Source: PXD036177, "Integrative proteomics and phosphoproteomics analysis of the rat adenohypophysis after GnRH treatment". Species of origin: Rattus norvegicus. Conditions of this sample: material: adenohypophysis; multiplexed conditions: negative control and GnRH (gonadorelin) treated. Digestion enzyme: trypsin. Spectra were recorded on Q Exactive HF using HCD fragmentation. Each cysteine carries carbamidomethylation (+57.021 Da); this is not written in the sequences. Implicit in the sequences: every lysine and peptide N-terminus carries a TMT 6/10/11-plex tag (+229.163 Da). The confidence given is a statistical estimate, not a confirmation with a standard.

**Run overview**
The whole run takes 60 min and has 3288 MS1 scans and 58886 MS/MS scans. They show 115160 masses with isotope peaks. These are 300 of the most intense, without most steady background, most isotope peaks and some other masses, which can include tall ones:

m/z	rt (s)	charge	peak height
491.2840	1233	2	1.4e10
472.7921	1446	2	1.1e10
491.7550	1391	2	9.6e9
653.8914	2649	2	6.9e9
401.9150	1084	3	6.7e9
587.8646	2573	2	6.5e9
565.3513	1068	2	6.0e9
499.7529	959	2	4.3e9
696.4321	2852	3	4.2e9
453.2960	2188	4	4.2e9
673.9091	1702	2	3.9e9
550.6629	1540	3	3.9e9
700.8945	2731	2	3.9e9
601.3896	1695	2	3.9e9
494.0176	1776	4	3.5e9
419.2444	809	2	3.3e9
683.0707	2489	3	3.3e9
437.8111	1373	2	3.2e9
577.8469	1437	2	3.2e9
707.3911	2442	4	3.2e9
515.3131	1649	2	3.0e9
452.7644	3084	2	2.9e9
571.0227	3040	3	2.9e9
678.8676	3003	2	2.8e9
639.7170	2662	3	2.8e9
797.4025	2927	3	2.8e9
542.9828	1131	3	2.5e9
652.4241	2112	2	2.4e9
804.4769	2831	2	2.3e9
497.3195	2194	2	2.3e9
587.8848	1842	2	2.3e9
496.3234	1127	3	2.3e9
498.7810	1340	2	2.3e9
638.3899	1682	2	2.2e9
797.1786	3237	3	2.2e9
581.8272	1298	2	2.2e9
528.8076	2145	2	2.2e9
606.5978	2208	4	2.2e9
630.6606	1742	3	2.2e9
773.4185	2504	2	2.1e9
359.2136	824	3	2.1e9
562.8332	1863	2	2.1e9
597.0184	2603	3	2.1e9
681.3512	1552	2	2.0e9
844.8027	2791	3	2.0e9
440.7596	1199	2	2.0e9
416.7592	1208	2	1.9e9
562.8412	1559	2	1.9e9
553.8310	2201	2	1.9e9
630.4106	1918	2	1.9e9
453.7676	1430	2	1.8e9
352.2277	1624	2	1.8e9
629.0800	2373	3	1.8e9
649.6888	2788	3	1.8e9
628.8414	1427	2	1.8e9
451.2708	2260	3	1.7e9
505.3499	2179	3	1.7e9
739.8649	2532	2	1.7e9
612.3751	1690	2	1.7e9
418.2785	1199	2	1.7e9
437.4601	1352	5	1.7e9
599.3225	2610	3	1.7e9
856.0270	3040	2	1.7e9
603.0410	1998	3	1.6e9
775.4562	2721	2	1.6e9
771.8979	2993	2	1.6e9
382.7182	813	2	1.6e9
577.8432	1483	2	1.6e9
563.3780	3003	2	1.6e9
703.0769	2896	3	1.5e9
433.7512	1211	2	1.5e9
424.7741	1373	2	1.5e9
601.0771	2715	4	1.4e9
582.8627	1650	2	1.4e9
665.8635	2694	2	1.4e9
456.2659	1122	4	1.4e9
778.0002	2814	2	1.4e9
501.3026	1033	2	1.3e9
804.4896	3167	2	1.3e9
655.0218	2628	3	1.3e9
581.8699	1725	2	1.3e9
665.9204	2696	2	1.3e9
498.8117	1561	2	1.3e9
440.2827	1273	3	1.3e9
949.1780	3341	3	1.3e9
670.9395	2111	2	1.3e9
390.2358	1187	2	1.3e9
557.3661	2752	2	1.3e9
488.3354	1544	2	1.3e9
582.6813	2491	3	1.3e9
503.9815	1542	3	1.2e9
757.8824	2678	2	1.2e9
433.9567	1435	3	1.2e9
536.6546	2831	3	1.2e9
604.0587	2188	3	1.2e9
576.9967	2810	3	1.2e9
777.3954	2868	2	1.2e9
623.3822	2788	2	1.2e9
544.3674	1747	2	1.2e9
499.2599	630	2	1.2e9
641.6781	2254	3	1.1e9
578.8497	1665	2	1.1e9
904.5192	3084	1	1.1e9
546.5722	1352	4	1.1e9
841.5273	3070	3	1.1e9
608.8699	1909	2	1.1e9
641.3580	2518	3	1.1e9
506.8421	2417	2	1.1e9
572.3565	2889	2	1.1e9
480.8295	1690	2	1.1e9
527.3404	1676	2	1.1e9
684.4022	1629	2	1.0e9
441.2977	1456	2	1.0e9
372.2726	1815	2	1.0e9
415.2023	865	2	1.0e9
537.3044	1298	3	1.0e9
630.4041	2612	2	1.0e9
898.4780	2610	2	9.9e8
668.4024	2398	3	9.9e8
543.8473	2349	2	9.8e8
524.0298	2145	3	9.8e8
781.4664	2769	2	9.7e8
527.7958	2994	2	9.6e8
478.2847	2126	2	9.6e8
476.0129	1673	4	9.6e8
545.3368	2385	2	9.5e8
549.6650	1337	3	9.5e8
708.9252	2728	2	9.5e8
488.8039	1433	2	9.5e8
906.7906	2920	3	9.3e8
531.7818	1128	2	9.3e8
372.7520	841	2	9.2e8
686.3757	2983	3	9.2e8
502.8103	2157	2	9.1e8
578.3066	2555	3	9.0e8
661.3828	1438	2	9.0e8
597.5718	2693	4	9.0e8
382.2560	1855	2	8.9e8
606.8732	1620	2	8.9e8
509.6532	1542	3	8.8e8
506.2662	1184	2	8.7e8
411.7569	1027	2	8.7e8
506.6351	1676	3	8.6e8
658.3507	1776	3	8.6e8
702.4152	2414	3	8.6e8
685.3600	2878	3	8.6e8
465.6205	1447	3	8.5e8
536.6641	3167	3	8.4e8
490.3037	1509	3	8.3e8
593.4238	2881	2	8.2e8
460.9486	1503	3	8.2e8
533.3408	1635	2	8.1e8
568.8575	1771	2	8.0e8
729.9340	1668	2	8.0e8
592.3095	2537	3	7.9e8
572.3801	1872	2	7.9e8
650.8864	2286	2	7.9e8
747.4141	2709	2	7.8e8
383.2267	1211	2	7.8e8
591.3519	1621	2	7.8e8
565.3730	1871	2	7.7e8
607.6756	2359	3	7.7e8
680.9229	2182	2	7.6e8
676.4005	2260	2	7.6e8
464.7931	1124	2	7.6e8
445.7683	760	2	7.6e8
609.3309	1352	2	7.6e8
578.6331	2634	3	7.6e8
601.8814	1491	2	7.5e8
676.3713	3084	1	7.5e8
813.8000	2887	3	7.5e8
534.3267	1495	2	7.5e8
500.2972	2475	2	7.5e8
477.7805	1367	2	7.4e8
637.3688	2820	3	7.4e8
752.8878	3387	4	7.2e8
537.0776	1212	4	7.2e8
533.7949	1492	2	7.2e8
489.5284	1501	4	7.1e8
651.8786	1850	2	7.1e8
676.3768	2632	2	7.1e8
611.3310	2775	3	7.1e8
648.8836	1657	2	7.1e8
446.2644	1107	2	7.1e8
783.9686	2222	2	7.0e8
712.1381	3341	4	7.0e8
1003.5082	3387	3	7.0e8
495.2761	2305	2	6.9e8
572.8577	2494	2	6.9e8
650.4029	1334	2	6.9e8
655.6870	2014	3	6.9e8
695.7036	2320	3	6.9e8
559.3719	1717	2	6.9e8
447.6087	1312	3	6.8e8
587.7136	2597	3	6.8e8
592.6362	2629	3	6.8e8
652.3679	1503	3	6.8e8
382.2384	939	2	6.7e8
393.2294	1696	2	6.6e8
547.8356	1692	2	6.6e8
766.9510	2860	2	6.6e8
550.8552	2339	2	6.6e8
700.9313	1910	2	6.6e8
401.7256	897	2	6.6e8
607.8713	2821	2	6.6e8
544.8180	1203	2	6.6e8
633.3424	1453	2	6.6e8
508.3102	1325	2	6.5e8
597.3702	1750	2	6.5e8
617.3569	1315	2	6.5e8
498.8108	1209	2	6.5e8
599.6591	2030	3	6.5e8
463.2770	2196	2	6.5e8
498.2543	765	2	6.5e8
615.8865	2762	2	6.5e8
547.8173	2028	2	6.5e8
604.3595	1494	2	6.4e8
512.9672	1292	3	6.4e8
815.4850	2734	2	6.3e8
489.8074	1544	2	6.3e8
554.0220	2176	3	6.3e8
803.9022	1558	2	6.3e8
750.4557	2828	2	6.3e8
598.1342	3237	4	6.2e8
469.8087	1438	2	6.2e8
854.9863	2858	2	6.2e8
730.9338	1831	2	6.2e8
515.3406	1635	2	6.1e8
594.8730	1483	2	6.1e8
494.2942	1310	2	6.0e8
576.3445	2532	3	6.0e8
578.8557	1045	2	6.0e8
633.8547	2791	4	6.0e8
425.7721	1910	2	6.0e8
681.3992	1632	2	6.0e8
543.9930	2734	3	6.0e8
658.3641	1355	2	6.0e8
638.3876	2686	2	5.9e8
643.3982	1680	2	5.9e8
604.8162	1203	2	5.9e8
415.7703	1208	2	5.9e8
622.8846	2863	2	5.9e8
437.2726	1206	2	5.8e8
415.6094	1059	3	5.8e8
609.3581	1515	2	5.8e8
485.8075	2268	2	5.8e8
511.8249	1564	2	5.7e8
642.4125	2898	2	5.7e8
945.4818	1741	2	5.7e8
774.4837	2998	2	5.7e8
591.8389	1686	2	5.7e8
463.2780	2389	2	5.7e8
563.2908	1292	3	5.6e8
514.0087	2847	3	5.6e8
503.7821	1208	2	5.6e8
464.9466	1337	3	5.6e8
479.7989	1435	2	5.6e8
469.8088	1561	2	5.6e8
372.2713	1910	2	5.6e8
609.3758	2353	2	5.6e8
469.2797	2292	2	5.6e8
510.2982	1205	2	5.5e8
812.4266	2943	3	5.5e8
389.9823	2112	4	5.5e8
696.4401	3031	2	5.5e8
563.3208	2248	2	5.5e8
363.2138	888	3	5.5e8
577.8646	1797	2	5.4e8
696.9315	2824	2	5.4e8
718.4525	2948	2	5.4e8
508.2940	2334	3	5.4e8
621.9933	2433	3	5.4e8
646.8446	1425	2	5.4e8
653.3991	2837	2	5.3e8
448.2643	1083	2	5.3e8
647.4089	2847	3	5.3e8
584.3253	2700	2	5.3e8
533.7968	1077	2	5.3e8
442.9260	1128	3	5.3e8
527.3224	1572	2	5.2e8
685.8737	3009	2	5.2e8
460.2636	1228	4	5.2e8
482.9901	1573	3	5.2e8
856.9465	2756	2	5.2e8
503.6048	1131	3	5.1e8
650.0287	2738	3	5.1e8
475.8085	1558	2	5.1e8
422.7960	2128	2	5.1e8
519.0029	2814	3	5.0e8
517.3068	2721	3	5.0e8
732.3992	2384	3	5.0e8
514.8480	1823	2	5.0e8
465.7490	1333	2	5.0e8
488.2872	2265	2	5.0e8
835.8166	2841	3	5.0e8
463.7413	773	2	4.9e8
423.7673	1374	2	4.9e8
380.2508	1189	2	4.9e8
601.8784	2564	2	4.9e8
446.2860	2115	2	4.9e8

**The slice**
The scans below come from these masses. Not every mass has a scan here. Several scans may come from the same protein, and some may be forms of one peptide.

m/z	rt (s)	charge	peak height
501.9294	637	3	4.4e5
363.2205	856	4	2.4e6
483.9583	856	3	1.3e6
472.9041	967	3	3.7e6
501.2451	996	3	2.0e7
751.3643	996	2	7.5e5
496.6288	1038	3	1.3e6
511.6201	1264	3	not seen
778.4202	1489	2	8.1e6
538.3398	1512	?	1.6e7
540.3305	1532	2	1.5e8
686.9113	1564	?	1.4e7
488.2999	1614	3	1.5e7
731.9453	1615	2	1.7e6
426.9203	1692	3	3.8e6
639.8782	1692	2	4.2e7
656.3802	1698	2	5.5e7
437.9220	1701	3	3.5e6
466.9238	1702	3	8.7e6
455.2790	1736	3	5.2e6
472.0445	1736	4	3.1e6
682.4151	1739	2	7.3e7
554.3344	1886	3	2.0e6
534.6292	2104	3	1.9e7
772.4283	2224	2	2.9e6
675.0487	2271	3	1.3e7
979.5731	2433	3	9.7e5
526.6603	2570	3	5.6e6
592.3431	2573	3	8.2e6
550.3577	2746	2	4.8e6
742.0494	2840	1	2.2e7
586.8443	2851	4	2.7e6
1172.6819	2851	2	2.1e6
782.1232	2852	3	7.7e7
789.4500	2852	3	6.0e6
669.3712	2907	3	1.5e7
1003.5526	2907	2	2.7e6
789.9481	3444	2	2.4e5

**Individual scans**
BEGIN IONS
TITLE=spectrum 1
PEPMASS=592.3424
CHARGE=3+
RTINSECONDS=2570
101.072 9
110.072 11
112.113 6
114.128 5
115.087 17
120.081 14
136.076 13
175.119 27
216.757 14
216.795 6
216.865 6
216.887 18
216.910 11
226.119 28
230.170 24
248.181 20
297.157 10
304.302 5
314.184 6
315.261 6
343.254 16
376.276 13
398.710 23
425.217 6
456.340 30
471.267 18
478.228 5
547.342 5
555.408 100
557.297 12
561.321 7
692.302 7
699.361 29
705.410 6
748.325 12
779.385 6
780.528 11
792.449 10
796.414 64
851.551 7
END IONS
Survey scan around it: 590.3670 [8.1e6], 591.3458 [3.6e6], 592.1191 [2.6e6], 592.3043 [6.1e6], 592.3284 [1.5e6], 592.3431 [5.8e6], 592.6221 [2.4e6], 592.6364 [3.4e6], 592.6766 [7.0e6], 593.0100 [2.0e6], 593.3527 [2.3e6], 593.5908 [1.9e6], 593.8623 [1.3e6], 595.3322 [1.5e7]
Peptide candidates:
1. LLVPQAQPPMPAQR - 90%
From: SWI/SNF-related matrix-associated actin-dependent regulator of chromatin subfamily D member 2 (Smarcd2, O54772)
Marked peaks:
imm(Q) 101.072
y1 175.119
internal-PQ 226.119
tag ion 230.170
internal-PQA 297.157
a1 315.261
b1 343.254
y7++ 398.710
internal-PQAQ 425.217
b2 456.340
y4 471.267
b3 555.408
y6 699.361
y7-NH3 779.385
y7 796.414
b6 851.551

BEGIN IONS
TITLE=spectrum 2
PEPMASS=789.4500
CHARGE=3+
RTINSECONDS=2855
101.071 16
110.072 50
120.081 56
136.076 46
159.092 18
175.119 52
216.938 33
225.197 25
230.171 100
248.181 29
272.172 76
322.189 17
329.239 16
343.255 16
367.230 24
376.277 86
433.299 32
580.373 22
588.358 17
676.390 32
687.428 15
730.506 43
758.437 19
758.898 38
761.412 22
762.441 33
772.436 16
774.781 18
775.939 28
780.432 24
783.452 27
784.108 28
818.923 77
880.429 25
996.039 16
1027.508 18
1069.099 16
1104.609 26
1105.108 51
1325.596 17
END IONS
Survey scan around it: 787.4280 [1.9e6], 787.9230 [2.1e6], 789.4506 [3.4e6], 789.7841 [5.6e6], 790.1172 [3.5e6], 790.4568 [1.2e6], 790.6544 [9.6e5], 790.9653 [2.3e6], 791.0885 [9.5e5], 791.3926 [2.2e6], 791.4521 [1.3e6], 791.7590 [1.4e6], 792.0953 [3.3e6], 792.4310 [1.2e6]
Peptide candidates:
1. STAVVEQGGIQTVDQLIK, carrying a sodium ion in place of a proton (+21.982 Da) at an undetermined site - 40%
2. none of these - 60%
From: Programmed cell death 6-interacting protein (Pdcd6ip, Q9QZA2), if the peptide is right
Marked peaks:
imm(Q) 101.071
tag ion 230.171
y1 376.277
b4 588.358
b5 687.428
y4 730.506
p-H2O+++ 783.452

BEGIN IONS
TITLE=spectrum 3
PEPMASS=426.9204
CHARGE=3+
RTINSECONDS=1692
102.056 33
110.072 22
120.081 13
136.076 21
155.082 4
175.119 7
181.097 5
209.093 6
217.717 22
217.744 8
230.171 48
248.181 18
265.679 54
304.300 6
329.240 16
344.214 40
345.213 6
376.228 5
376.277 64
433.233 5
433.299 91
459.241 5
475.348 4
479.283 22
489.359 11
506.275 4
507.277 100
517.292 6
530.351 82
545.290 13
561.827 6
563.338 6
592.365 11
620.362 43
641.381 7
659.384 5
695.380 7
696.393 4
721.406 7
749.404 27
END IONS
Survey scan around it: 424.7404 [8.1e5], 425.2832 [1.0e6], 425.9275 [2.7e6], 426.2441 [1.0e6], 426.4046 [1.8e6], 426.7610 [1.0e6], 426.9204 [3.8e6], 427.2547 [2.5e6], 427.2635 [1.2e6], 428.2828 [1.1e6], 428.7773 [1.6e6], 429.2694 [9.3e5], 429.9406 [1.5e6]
Peptide candidates:
1. NYLEPGK - 99%
From: Sarcoplasmic/endoplasmic reticulum calcium ATPase 2 (Atp2a2, P11507)
Marked peaks:
imm(E) 102.056
imm(Y) 136.076
internal-PG 155.082
tag ion 230.171
y3++ 265.679
b1 344.214
y1 376.277
y2 433.299
a2 479.283
b2 507.277
y3 530.351
a3 592.365
b3 620.362
y4-H2O 641.381
a4 721.406
b4 749.404

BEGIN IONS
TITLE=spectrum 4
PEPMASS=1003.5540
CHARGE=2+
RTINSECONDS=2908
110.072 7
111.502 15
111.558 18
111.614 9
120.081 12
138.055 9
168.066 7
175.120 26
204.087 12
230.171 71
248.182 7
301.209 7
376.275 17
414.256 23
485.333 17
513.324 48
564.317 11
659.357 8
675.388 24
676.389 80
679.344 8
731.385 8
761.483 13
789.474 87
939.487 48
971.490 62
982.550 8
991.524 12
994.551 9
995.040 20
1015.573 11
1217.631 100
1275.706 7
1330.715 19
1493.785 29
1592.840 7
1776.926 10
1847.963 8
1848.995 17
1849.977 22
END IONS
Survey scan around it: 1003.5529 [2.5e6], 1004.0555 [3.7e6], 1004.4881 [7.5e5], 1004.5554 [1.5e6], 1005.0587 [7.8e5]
Peptide candidates:
1. PSVYIPEFIAANQTAR - 90%
From: Inositol-3-phosphate synthase 1 (Isyna1, Q6AYK3)
Marked peaks:
imm(F) 120.081
y1 175.120
tag ion 230.171
b2 414.256
a3 485.333
b3 513.324
b4 676.389
y7 731.385
a5 761.483
b5 789.474
y9 991.524
p-H2O++ 994.551
p-NH3++ 995.040
b7 1015.573
y11 1217.631
y12 1330.715
y13 1493.785
y14 1592.840

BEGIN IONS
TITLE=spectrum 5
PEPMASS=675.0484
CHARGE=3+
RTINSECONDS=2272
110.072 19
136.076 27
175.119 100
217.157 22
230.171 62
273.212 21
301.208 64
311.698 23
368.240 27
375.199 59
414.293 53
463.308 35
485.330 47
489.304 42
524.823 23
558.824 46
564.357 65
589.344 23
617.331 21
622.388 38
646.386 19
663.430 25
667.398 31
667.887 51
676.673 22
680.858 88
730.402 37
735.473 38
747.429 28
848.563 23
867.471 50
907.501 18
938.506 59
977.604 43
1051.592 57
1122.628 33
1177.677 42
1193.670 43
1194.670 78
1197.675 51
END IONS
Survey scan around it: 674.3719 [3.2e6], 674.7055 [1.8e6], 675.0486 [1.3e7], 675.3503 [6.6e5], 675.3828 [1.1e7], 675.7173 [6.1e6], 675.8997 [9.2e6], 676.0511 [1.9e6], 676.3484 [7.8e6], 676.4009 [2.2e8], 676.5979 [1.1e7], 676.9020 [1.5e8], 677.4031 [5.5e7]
Peptide candidates:
1. RIGIFGQDEDVTSK - 90%
From: Sarcoplasmic/endoplasmic reticulum calcium ATPase 2 (Atp2a2, P11507)
Marked peaks:
tag ion 230.171
y2 463.308
b8++ 558.824
y3 564.357
y4-NH3 646.386
y4 663.430
b10++ 680.858
b11++ 730.402
y6 907.501

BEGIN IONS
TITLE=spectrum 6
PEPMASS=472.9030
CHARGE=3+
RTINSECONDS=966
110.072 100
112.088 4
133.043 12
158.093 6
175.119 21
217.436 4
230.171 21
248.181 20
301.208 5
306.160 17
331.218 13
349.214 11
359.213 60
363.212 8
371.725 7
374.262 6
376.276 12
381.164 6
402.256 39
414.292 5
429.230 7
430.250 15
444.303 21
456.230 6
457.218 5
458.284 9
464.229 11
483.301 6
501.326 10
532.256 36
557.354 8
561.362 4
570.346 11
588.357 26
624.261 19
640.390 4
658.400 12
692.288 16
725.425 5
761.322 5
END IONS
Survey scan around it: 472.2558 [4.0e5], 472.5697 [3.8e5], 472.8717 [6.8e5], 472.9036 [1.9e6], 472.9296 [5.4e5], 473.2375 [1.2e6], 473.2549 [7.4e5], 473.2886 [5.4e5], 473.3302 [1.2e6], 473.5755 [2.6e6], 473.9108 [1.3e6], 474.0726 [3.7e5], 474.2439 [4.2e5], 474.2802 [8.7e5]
Peptide candidates:
1. ALSSHCPEMR - 99%
From: Beta-1,4-glucuronyltransferase 1 (B4gat1, D3ZHA1)
Marked peaks:
imm(H) 110.072
imm(R-NH3) 112.088
imm(C(cam)) 133.043
y1-NH3 158.093
y1 175.119
tag ion 230.171
b1 301.208
y2 306.160
b5++ 363.212
b2 414.292
b3 501.326
y4 532.256
b4-H2O 570.346
b4 588.357
y5 692.288

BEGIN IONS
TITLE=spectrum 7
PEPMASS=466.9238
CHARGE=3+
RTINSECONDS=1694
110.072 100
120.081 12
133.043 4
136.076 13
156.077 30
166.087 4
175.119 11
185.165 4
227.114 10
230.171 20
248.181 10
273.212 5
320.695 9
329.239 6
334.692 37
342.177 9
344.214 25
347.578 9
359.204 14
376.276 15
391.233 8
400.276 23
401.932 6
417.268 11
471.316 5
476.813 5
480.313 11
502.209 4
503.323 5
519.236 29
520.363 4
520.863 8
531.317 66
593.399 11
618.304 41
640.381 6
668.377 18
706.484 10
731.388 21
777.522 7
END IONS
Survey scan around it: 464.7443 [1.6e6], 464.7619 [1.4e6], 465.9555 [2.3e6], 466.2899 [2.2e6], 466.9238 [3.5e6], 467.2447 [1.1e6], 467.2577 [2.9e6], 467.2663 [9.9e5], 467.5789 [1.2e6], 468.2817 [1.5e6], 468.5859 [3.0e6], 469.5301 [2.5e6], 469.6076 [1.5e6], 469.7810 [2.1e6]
Peptide candidates:
1. VAMHLVCPSR - 99%
From: Beta-1,4-glucuronyltransferase 1 (B4gat1, D3ZHA1)
Marked peaks:
imm(H) 110.072
imm(C(cam)) 133.043
y1 175.119
tag ion 230.171
b1 329.239
b4++ 334.692
y3-NH3 342.177
y3 359.204
b5++ 391.233
b2 400.276
y4-NH3 502.209
a3 503.323
y4 519.236
b3 531.317
y5 618.304
a4 640.381
b4 668.377
y6 731.388

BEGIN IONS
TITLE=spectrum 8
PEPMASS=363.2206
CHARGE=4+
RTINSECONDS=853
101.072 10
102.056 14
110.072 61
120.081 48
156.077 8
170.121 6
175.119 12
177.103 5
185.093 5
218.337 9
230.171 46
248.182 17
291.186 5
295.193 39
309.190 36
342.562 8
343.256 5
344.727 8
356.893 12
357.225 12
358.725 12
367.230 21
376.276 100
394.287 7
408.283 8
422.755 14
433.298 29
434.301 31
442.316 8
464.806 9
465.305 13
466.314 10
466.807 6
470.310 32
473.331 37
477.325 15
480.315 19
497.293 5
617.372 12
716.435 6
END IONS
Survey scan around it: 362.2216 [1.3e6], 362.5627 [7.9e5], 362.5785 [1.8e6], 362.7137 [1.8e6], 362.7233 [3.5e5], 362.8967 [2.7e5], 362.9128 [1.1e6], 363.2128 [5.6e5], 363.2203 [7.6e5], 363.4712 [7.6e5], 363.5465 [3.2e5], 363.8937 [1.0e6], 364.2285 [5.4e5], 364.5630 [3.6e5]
Peptide candidates:
1. HLHVQETK - 99%
From: RAF proto-oncogene serine/threonine-protein kinase (Raf1, P11345)
Marked peaks:
imm(Q) 101.072
imm(E) 102.056
imm(H) 110.072
tag ion 230.171
b3++ 309.190
b4++ 358.725
b1 367.230
y1 376.276
b5++ 422.755
y2 477.325
b2 480.315
b3 617.372

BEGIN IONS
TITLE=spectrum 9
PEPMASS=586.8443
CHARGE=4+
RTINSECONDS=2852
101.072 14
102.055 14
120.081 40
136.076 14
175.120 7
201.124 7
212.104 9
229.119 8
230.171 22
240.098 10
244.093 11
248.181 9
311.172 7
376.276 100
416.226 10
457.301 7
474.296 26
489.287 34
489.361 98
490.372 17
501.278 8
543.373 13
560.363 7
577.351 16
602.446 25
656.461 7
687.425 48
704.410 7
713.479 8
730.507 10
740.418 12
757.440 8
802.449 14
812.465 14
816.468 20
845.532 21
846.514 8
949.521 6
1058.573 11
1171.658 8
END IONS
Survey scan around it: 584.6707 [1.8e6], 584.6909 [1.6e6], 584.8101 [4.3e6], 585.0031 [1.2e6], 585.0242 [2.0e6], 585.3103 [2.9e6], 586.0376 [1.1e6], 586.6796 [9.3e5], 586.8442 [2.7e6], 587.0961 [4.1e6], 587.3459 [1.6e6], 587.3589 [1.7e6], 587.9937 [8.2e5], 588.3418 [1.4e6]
Peptide candidates:
1. STAVVEQGGIQTVDQLIK - 99%
From: Programmed cell death 6-interacting protein (Pdcd6ip, Q9QZA2)
Marked peaks:
imm(Q) 101.072
imm(E) 102.055
internal-TV 201.124
internal-VE 229.119
tag ion 230.171
internal-DQ 244.093
y1 376.276
b3 489.287
y2 489.361
y3 602.446
b5 687.425
y4-NH3 713.479
y4 730.507
b6 816.468
y5 845.532
b9 1058.573
b10 1171.658

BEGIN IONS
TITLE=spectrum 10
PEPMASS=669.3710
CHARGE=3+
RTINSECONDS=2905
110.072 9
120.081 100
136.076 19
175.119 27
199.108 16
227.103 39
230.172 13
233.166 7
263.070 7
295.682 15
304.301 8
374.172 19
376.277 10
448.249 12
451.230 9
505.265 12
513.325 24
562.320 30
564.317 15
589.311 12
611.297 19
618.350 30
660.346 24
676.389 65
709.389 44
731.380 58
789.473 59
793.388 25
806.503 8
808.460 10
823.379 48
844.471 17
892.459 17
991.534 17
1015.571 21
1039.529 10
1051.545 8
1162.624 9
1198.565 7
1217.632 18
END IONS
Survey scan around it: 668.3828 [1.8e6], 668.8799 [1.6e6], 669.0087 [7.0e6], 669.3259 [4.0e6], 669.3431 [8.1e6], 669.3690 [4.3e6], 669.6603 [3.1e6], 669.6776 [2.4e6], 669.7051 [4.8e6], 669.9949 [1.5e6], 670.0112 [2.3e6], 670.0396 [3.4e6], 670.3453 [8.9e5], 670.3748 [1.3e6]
The same neutral mass as scan 4, at another charge and at about the same time. The peaks in common include scan 4's b3, b4, b5, b7, y1, y7, y9 and y11.
Peptide candidates:
1. PSVYIPEFIAANQTAR - 99%
From: Inositol-3-phosphate synthase 1 (Isyna1, Q6AYK3)
Marked peaks:
imm(F) 120.081
imm(Y) 136.076
y1 175.119
internal-PE-CO 199.108
internal-PE 227.103
tag ion 230.172
internal-PEF 374.172
b3 513.325
y5 589.311
y6 660.346
b4 676.389
y7 731.380
b5 789.473
y8 844.471
y9 991.534
b7 1015.571
y11 1217.632

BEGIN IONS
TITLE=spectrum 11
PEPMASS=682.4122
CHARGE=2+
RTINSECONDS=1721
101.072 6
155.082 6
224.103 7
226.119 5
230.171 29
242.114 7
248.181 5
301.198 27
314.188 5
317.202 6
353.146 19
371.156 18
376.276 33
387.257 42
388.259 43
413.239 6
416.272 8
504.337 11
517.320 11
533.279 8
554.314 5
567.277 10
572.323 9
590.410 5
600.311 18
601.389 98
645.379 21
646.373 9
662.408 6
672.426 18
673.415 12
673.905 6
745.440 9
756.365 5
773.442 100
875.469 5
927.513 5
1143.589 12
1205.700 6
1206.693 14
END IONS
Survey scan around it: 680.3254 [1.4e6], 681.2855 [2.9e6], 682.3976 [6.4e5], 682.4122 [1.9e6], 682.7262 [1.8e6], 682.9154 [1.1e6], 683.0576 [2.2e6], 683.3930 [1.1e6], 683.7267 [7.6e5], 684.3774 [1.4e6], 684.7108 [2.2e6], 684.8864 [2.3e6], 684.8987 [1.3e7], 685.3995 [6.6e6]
Peptide candidates:
1. SSELQTIK - 90%
From: RALY heterogeneous nuclear ribonucleoprotein (Raly, E9PTI6)
Marked peaks:
imm(Q) 101.072
tag ion 230.171
b1 317.202
y1 376.276
y5++ 416.272
b3 533.279
y3 590.410
b4 646.373
p-H2O++ 673.415
p-NH3++ 673.905
b6 875.469

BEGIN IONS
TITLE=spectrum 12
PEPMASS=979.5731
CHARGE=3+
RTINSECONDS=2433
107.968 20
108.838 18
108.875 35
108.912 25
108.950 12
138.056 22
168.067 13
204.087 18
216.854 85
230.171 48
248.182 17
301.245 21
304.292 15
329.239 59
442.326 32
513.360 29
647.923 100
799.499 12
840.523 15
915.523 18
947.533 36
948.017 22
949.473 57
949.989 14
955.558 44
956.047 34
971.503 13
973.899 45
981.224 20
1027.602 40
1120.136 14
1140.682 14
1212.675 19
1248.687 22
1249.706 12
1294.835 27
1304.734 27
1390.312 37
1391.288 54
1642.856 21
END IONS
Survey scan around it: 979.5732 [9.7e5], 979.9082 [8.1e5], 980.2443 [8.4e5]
Peptide candidates:
1. VLAGQTLDINMAGEPKPNRPK - 90%
From: RALY heterogeneous nuclear ribonucleoprotein (Raly, E9PTI6)
Marked peaks:
tag ion 230.171
a1 301.245
b1 329.239
b2 442.326
b3 513.360
y7++ 647.923
y5 840.523
y13++ 955.558
p-NH3+++ 973.899
b8 1027.602
y16++ 1120.136
b9 1140.682
y18++ 1212.675
y7 1294.835
y20++ 1304.734
b14 1642.856

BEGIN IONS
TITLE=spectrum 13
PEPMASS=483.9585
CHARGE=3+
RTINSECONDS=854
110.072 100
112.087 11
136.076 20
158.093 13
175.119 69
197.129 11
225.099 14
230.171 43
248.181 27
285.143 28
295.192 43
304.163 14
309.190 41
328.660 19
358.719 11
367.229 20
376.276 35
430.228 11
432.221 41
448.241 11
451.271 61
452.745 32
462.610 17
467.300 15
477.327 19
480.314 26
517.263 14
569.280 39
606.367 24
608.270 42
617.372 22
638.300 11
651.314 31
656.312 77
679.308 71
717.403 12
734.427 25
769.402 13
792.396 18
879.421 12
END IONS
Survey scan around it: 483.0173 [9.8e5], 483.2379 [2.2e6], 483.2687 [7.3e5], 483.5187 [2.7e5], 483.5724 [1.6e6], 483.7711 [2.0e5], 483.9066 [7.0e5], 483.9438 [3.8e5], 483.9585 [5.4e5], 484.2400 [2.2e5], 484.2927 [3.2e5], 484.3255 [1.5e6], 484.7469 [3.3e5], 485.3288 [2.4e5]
The same neutral mass as scan 8, at another charge and at about the same time. Recurring here: that scan's b1, b2, b3, b3++, y1 and y2.
Peptide candidates:
1. HLHVQETK - 99%
From: RAF proto-oncogene serine/threonine-protein kinase (Raf1, P11345)
Marked peaks:
imm(H) 110.072
tag ion 230.171
b3++ 309.190
b1 367.229
y1 376.276
y2 477.327
b2 480.314
y3 606.367
b3 617.372
y4-NH3 717.403
y4 734.427

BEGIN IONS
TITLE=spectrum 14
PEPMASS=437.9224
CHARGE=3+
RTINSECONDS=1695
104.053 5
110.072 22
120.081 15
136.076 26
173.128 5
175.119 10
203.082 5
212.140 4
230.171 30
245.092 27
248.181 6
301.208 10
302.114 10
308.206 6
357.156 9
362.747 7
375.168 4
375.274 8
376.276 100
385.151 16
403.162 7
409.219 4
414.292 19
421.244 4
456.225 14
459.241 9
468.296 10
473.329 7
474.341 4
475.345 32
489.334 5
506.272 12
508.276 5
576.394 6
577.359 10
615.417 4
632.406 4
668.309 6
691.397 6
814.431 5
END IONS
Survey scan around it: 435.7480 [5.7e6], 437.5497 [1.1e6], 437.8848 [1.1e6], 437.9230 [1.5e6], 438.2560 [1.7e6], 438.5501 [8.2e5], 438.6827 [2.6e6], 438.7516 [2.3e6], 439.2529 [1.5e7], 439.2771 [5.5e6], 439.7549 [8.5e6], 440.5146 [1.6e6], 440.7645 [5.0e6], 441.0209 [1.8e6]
Peptide candidates:
1. AIYNNMK - 98%
From: Sarcoplasmic/endoplasmic reticulum calcium ATPase 2 (Atp2a2, P11507) (or a close relative)
Marked peaks:
imm(M) 104.053
imm(Y) 136.076
tag ion 230.171
b1 301.208
y1 376.276
b2 414.292
b3 577.359
b4 691.397

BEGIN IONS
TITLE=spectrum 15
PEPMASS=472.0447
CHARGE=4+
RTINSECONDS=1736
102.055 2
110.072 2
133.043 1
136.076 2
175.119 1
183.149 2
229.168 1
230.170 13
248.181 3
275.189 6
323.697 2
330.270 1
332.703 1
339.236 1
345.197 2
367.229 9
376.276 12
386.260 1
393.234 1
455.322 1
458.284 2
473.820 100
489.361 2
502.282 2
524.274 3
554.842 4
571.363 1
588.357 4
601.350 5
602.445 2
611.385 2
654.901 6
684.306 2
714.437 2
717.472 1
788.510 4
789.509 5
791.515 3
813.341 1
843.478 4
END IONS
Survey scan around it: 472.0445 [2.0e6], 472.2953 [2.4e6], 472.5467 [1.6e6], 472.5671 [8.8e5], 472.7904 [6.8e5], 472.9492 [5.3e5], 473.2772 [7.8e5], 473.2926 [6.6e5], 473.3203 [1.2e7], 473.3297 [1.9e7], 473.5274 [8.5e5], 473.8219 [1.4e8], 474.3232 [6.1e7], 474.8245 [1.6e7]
Peptide candidates:
1. HPLSIYKPDK - 99%
From: DNA ligase (Lig4, A6IWS2)
Marked peaks:
imm(H) 110.072
imm(Y) 136.076
tag ion 230.170
b4-H2O++ 323.697
b4++ 332.703
a1 339.236
b1 367.229
y1 376.276
y5++ 554.842
y3 588.357
y6++ 611.385
y7++ 654.901

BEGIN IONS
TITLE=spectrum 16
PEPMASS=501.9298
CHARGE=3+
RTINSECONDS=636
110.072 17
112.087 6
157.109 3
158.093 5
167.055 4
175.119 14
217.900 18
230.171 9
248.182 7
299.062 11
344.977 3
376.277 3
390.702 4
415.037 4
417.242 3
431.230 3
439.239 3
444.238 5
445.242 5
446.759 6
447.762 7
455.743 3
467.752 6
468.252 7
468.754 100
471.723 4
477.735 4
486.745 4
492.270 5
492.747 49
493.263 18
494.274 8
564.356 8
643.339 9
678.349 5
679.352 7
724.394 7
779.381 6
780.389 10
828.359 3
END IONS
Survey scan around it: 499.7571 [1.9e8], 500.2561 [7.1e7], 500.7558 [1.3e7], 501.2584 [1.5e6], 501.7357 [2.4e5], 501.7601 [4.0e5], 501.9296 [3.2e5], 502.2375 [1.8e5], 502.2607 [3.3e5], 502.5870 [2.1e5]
Peptide candidates:
1. FHEHCSTK - 85%
2. none of these - 15%
From: RAF proto-oncogene serine/threonine-protein kinase (Raf1, P11345)
Marked peaks:
imm(H) 110.072
tag ion 230.171
y1 376.277
b4++ 390.702
y5++ 431.230
y6-H2O++ 486.745
y3 564.356
b3 643.339
y4 724.394
b4 780.389

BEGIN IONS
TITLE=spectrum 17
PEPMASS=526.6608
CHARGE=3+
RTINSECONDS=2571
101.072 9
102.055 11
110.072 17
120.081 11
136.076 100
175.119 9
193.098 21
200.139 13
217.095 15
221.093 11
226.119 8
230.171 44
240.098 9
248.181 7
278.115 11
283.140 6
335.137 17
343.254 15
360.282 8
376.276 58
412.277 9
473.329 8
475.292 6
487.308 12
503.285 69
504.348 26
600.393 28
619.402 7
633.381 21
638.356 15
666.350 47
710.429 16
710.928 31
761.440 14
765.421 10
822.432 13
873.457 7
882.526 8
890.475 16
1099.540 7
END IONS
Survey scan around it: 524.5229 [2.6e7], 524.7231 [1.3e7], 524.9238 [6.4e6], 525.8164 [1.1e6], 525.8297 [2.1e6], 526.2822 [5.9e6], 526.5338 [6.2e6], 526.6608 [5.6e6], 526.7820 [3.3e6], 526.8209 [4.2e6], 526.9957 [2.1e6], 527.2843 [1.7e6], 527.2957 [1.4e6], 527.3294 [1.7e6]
Peptide candidates:
1. KFSSFFK - 55%
2. none of these - 45%
From: SWI/SNF-related matrix-associated actin-dependent regulator of chromatin subfamily D member 2 (Smarcd2, O54772), if the peptide is right
Marked peaks:
imm(F) 120.081
tag ion 230.171
y1 376.276
Probable second peptide in the scan: LCYVGYNIEQEQK/4 at m/z 526.28, with b2 503.285, y3 633.381, b3 666.350, y4 761.440, b4 765.421, y5 890.475, b7 1099.540

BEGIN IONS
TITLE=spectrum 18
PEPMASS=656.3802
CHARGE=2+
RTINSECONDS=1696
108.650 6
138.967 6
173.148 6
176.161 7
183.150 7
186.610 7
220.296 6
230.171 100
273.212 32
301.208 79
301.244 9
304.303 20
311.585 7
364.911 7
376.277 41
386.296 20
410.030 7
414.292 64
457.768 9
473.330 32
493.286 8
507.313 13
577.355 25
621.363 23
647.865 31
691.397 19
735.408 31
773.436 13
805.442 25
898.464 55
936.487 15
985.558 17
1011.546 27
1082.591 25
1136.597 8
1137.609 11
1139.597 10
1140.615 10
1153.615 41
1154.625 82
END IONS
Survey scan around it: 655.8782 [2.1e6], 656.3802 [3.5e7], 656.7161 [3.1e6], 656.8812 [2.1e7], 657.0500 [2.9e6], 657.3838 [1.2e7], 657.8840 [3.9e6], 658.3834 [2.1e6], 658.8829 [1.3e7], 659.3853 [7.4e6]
The same neutral mass as scan 14, in a different charge state and at about the same time. Shared peaks include scan 14's b1, b2, b3, b4 and y1.
Peptide candidates:
1. AIYNNMK - 99%
From: Sarcoplasmic/endoplasmic reticulum calcium ATPase 2 (Atp2a2, P11507) (or a close relative)
Marked peaks:
tag ion 230.171
a1 273.212
b1 301.208
y1 376.277
a2 386.296
b2 414.292
y2 507.313
b3 577.355
y3 621.363
p-NH3++ 647.865
b4 691.397
y4 735.408
b5 805.442
y5 898.464
b6 936.487
y6 1011.546

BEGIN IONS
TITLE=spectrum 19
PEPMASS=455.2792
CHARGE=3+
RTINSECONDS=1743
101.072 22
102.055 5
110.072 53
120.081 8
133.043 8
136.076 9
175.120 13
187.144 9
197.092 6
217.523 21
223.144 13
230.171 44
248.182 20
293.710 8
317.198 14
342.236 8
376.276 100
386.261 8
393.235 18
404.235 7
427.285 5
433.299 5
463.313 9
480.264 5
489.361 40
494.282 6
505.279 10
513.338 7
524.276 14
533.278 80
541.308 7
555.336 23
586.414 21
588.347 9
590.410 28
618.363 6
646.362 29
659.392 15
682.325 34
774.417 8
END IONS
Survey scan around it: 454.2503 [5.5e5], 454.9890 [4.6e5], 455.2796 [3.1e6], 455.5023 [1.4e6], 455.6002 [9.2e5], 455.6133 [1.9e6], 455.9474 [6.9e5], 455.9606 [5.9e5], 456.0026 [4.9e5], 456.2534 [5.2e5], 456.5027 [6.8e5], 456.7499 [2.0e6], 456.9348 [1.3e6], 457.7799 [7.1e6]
Same neutral mass as scan 11, at another charge and at about the same time. Shared peaks include that scan's b3, b4, y1 and y3.
Peptide candidates:
1. SSELQTIK - 99%
From: RALY heterogeneous nuclear ribonucleoprotein (Raly, E9PTI6)
Marked peaks:
imm(Q) 101.072
imm(E) 102.055
tag ion 230.171
y1 376.276
b2 404.235
y2 489.361
a3 505.279
b3 533.278
y3 590.410
a4 618.363
b4 646.362
b5 774.417

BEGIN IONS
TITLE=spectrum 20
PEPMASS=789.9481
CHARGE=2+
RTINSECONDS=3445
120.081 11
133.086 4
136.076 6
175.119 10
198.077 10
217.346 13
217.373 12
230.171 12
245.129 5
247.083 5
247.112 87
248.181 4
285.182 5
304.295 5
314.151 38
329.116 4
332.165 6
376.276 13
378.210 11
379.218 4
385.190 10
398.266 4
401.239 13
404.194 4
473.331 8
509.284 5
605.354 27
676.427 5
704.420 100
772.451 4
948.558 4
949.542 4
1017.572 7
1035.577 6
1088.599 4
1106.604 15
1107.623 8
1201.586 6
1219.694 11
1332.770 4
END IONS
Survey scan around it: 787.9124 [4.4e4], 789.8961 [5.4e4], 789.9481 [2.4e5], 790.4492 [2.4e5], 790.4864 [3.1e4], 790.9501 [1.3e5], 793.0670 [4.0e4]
Peptide candidates:
1. EVFVPFSALLPM - 99%
From: Inositol-3-phosphate synthase 1 (Isyna1, Q6AYK3)
Marked peaks:
imm(F) 120.081
tag ion 230.171
internal-PF 245.129
y2 247.112
b3 605.354
a4 676.427
b4 704.420
b6 948.558
b7-H2O 1017.572
b7 1035.577
b8-H2O 1088.599
b8 1106.604
b9 1219.694
b10 1332.770

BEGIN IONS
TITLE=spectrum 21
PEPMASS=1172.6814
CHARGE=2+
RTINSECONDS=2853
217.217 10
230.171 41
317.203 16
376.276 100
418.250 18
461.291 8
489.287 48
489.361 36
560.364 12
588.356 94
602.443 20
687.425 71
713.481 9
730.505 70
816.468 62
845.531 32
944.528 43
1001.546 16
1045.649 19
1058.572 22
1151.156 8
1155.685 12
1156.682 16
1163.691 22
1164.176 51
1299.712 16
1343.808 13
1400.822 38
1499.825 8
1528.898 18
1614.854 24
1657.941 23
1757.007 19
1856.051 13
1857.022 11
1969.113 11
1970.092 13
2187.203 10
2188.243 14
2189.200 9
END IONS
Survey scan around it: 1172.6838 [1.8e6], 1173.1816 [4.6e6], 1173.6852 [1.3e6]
The same neutral mass as scan 9, in a different charge state and at about the same time. Recurring here: that scan's b5, b6, b9, y1, y2, y3, y4 and y5.
Peptide candidates:
1. STAVVEQGGIQTVDQLIK - 99%
From: Programmed cell death 6-interacting protein (Pdcd6ip, Q9QZA2)
Marked peaks:
tag ion 230.171
b1 317.203
y1 376.276
b2 418.250
a3 461.291
b3 489.287
y2 489.361
a4 560.364
b4 588.356
y3 602.443
b5 687.425
y4-NH3 713.481
y4 730.505
b6 816.468
y5 845.531
b7 944.528
b8 1001.546
y7 1045.649
b9 1058.572
y8-H2O 1155.685
y8-NH3 1156.682
p-NH3++ 1164.176
b11 1299.712
y10 1343.808
y11 1400.822
b13 1499.825
y12 1528.898
b14 1614.854
y13 1657.941
y14 1757.007

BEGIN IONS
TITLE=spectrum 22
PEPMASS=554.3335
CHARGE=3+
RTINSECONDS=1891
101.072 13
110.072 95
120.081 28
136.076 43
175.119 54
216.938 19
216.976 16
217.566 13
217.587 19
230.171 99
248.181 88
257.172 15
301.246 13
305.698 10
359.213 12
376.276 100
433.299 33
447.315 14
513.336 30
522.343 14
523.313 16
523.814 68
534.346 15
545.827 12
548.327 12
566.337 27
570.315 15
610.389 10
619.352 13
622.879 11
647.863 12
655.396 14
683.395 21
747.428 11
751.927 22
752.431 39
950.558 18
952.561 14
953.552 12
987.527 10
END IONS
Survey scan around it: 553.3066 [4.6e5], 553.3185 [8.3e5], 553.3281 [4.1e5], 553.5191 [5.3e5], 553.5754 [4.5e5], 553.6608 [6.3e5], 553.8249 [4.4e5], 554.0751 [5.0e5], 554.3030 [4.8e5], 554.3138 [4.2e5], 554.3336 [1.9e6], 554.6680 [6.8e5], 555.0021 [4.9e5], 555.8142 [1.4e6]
Peptide candidates:
1. SKPMTQILER - 80%
2. none of these - 20%
From: Inositol hexakisphosphate and diphosphoinositol-pentakisphosphate kinase 1 (Ppip5k1, P0C644), if the peptide is right
Marked peaks:
imm(Q) 101.072
y1 175.119
tag ion 230.171
p-H2O+++ 548.327
b6++ 566.337
b7++ 622.879
y8 987.527

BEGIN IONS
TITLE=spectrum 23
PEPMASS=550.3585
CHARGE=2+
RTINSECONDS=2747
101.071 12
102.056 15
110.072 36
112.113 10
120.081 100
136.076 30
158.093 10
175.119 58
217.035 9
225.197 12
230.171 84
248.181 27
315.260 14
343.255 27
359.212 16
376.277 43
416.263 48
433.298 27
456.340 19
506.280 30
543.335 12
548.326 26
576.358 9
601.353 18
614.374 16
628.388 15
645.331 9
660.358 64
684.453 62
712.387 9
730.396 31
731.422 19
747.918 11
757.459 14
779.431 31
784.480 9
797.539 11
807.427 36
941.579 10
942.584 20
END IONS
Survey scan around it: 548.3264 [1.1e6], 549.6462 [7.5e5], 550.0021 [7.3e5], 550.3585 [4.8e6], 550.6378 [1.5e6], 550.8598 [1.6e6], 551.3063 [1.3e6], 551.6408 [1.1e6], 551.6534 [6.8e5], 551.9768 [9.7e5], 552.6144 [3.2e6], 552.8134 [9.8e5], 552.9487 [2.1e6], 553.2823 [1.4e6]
Peptide candidates:
1. ILLDLQR - 95%
From: Inositol hexakisphosphate and diphosphoinositol-pentakisphosphate kinase 1 (Ppip5k1, P0C644)
Marked peaks:
imm(Q) 101.071
y1-NH3 158.093
y1 175.119
tag ion 230.171
a1 315.260
b1 343.255
y3 416.263
b2 456.340
b4 684.453
y6 757.459
b5 797.539

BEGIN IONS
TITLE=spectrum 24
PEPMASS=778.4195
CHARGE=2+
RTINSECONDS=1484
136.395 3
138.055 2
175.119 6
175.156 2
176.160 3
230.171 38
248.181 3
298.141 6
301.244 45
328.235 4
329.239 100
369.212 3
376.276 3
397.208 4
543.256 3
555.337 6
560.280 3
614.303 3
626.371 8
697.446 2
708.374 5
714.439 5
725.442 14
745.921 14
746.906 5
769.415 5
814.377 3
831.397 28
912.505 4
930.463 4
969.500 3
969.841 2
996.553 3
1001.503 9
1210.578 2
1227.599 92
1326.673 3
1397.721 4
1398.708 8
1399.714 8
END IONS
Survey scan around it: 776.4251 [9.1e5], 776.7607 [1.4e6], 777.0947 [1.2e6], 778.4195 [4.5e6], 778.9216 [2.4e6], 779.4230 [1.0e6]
Peptide candidates:
1. VPEAVPSSPGSGSR - 90%
From: Crystallin beta-gamma domain containing 1 (Crybg1, D3ZD79)
Marked peaks:
y1 175.119
tag ion 230.171
internal-PEA 298.141
a1 301.244
b1 329.239
internal-PEAV 397.208
y6-NH3 543.256
b3 555.337
y6 560.280
y13++ 614.303
b4 626.371
a5 697.446
b5 725.442
p-H2O++ 769.415
y9-NH3 814.377
y9 831.397
y10 930.463
b8 996.553
y11 1001.503
y13-NH3 1210.578
y13 1227.599

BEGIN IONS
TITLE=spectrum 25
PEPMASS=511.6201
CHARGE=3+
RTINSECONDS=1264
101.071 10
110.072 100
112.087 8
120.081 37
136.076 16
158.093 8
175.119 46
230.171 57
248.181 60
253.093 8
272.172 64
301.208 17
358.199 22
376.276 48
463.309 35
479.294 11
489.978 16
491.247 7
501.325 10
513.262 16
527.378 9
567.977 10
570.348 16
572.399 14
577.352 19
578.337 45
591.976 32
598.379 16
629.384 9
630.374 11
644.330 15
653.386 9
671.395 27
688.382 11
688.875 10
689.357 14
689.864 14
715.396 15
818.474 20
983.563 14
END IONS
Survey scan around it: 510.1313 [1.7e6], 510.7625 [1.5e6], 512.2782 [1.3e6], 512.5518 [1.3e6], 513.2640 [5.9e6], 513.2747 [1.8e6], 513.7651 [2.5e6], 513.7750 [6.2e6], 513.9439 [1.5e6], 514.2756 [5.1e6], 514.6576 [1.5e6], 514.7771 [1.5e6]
Peptide candidates:
1. APTATFHDSK - 99%
From: WD repeat and FYVE domain containing 2 (Wdfy2, D4A0J0)
Marked peaks:
imm(H) 110.072
imm(F) 120.081
tag ion 230.171
internal-HD 253.093
b1 301.208
y4++ 358.199
y1 376.276
y2 463.309
b4 570.348
y3 578.337
b5-H2O 653.386
b5 671.395
y4 715.396

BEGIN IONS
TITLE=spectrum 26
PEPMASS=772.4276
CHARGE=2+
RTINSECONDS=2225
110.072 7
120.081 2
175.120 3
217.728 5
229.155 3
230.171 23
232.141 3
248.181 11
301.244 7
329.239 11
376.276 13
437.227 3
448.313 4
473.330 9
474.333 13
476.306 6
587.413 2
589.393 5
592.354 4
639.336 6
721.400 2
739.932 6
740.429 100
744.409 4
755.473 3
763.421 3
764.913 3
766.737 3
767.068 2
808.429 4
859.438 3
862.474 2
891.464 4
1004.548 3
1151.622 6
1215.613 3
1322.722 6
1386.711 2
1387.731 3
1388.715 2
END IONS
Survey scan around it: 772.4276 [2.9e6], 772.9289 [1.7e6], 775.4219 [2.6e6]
Peptide candidates:
1. VFLM(ox)SESEK - 99%
From: Probable ATP-dependent RNA helicase DDX23 (Ddx23, A6KC96)
Marked peaks:
imm(F) 120.081
tag ion 230.171
a1 301.244
b1 329.239
y1 376.276
a2 448.313
b2 476.306
b3 589.393
y3 592.354
y4 721.400
p-CH4SO++ 740.429
p-H2O++ 763.421
y5 808.429
y6-CH4SO 891.464
y7-CH4SO 1004.548
y8-CH4SO 1151.622
y8 1215.613

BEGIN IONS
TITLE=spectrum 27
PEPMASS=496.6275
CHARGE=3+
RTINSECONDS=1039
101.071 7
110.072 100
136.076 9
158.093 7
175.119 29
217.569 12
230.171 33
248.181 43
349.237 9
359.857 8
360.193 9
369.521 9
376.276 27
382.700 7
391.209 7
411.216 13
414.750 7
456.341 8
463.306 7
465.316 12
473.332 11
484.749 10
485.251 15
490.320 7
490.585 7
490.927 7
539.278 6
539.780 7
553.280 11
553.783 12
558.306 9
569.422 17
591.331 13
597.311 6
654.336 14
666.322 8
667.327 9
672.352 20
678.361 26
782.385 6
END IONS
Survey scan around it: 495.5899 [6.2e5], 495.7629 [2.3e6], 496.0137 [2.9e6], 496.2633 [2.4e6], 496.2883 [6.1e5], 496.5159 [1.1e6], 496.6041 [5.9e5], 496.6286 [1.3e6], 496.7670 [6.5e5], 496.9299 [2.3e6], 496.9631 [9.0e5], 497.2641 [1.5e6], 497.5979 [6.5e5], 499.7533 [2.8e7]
Peptide candidates:
1. LLIHQGPSHTR - 99%
From: Ankyrin repeat and sterile alpha motif domain containing 1A (Anks1a, A0A8I6AJG9)
Marked peaks:
imm(Q) 101.071
imm(H) 110.072
y1-NH3 158.093
y1 175.119
tag ion 230.171
y7-H2O++ 382.700
b2 456.341
b3 569.422
y5 597.311
y6 654.336
y7 782.385
Probable second peptide in the scan: DVNNHSMTAIR/3 at m/z 496.26, with b3 558.306, y5 591.331, b4 672.352, y6 678.361

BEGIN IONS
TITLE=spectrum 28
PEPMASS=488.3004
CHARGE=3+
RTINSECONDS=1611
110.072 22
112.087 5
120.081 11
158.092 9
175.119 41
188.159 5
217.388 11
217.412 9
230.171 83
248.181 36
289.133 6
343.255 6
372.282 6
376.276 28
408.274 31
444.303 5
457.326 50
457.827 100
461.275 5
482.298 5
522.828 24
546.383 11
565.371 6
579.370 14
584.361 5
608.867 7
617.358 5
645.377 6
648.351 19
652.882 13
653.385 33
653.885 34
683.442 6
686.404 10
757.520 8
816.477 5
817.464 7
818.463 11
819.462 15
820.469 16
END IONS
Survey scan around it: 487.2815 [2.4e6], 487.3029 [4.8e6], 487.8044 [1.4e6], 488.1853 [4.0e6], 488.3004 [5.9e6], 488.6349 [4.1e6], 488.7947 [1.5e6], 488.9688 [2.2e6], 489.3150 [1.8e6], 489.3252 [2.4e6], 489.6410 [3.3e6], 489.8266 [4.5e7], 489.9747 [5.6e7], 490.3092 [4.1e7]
Peptide candidates:
1. KLDQTIMR - 99%
From: a variant or close relative of SWI/SNF-related matrix-associated actin-dependent regulator of chromatin subfamily D member 2 (Smarcd2, O54772)
Marked peaks:
imm(R-NH3) 112.087
y1-NH3 158.092
y1 175.119
tag ion 230.171
y2-NH3 289.133
b3++ 408.274
p-H2O+++ 482.298
b5++ 522.828
b6++ 579.370
y5 648.351

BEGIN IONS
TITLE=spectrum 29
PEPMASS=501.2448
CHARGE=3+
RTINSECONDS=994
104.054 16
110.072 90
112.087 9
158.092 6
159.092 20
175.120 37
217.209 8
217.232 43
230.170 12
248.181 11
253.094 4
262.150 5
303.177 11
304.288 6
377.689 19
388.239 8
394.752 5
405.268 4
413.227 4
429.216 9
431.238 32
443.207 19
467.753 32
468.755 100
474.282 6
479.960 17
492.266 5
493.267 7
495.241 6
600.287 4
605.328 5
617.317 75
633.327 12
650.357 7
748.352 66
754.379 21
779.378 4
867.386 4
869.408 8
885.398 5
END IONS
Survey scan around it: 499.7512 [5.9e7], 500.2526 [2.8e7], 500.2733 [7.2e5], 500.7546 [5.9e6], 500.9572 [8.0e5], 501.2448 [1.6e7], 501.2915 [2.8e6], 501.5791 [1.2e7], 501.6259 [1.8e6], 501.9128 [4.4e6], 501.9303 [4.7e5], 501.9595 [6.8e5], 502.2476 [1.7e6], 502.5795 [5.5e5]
Peptide candidates:
1. SANMDHWQQR - 99%
From: Methionine adenosyltransferase 2 subunit beta (Mat2b, Q5U2R0)
Marked peaks:
imm(M) 104.054
imm(H) 110.072
imm(R-NH3) 112.087
y1-NH3 158.092
imm(W) 159.092
y1 175.120
tag ion 230.170
internal-DH 253.094
y2 303.177
y5++ 377.689
b2 388.239
y3-H2O 413.227
y3 431.238
b6++ 443.207
a3 474.282
p-H2O+++ 495.241
b8++ 600.287
a4 605.328
y4 617.317
b4 633.327
b5 748.352
y5 754.379
b6-H2O 867.386
y6 869.408
b6 885.398

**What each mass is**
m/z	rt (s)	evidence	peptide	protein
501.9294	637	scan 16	FHEHCSTK	Raf1
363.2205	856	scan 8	HLHVQETK	Raf1
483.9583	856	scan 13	HLHVQETK	Raf1
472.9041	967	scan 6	ALSSHCPEMR	B4gat1
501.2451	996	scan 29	SANMDHWQQR	Mat2b
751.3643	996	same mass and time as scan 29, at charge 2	SANMDHWQQR	Mat2b
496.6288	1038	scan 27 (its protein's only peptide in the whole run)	LLIHQGPSHTR	Anks1a (rests on one peptide)
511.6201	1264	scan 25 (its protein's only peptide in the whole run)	APTATFHDSK	Wdfy2 (rests on one peptide)
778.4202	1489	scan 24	VPEAVPSSPGSGSR	Crybg1
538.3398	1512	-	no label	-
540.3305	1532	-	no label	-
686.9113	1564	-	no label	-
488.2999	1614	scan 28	KLDQTIMR	a variant or close relative of Smarcd2
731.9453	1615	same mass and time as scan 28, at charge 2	KLDQTIMR	a variant or close relative of Smarcd2
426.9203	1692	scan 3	NYLEPGK	Atp2a2
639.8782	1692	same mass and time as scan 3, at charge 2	NYLEPGK	Atp2a2
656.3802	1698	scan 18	AIYNNMK	Atp2a2 (or a close relative)
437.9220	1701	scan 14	AIYNNMK	Atp2a2 (or a close relative)
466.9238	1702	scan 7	VAMHLVCPSR	B4gat1
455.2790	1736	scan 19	SSELQTIK	Raly
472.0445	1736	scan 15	HPLSIYKPDK	Lig4
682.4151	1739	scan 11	SSELQTIK	Raly
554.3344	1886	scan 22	SKPMTQILER (uncertain)	Ppip5k1, if the peptide is right
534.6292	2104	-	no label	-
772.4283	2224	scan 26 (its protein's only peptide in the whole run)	VFLM(ox)SESEK	Ddx23 (rests on one peptide)
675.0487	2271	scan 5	RIGIFGQDEDVTSK	Atp2a2
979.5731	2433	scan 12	VLAGQTLDINMAGEPKPNRPK	Raly
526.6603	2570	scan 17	KFSSFFK (uncertain)	Smarcd2, if the peptide is right
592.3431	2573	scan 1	LLVPQAQPPMPAQR	Smarcd2
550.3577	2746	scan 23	ILLDLQR	Ppip5k1
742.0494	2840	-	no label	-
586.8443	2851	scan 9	STAVVEQGGIQTVDQLIK	Pdcd6ip
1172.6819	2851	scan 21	STAVVEQGGIQTVDQLIK	Pdcd6ip
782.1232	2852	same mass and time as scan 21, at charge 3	STAVVEQGGIQTVDQLIK	Pdcd6ip
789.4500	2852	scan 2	STAVVEQGGIQTVDQLIK, carrying a sodium ion in place of a proton (+21.982 Da) at an undetermined site (only a guess)	Pdcd6ip, if the peptide is right
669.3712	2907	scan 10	PSVYIPEFIAANQTAR	Isyna1
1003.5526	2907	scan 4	PSVYIPEFIAANQTAR	Isyna1
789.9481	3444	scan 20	EVFVPFSALLPM	Isyna1

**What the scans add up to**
- Scans 1 and 28: 2 peptides of SWI/SNF-related matrix-associated actin-dependent regulator of chromatin subfamily D member 2 (Smarcd2, O54772) or of its close relatives. Scan 17 may belong here too.
- Scans 3, 5, 14 and 18: 3 peptides of Sarcoplasmic/endoplasmic reticulum calcium ATPase 2 (Atp2a2, P11507). These scans cover residues 637-650, 751-757 and 989-995 of its 1043 residues. 1 of the peptides could also come from a close relative.
- Scans 4, 10 and 20: 2 peptides of Inositol-3-phosphate synthase 1 (Isyna1, Q6AYK3). These scans cover residues 118-129 and 176-191 of its 557 residues.
- Scans 6 and 7: 2 peptides of Beta-1,4-glucuronyltransferase 1 (B4gat1, D3ZHA1). These scans cover residues 141-150 and 153-162 of its 415 residues.
- Scans 8, 13 and 16: 2 peptides of RAF proto-oncogene serine/threonine-protein kinase (Raf1, P11345). These scans cover residues 172-179 and 432-439 of its 648 residues.
- Scans 11, 12 and 19: 2 peptides of RALY heterogeneous nuclear ribonucleoprotein (Raly, E9PTI6). These scans cover residues 79-99 and 168-175 of its 381 residues.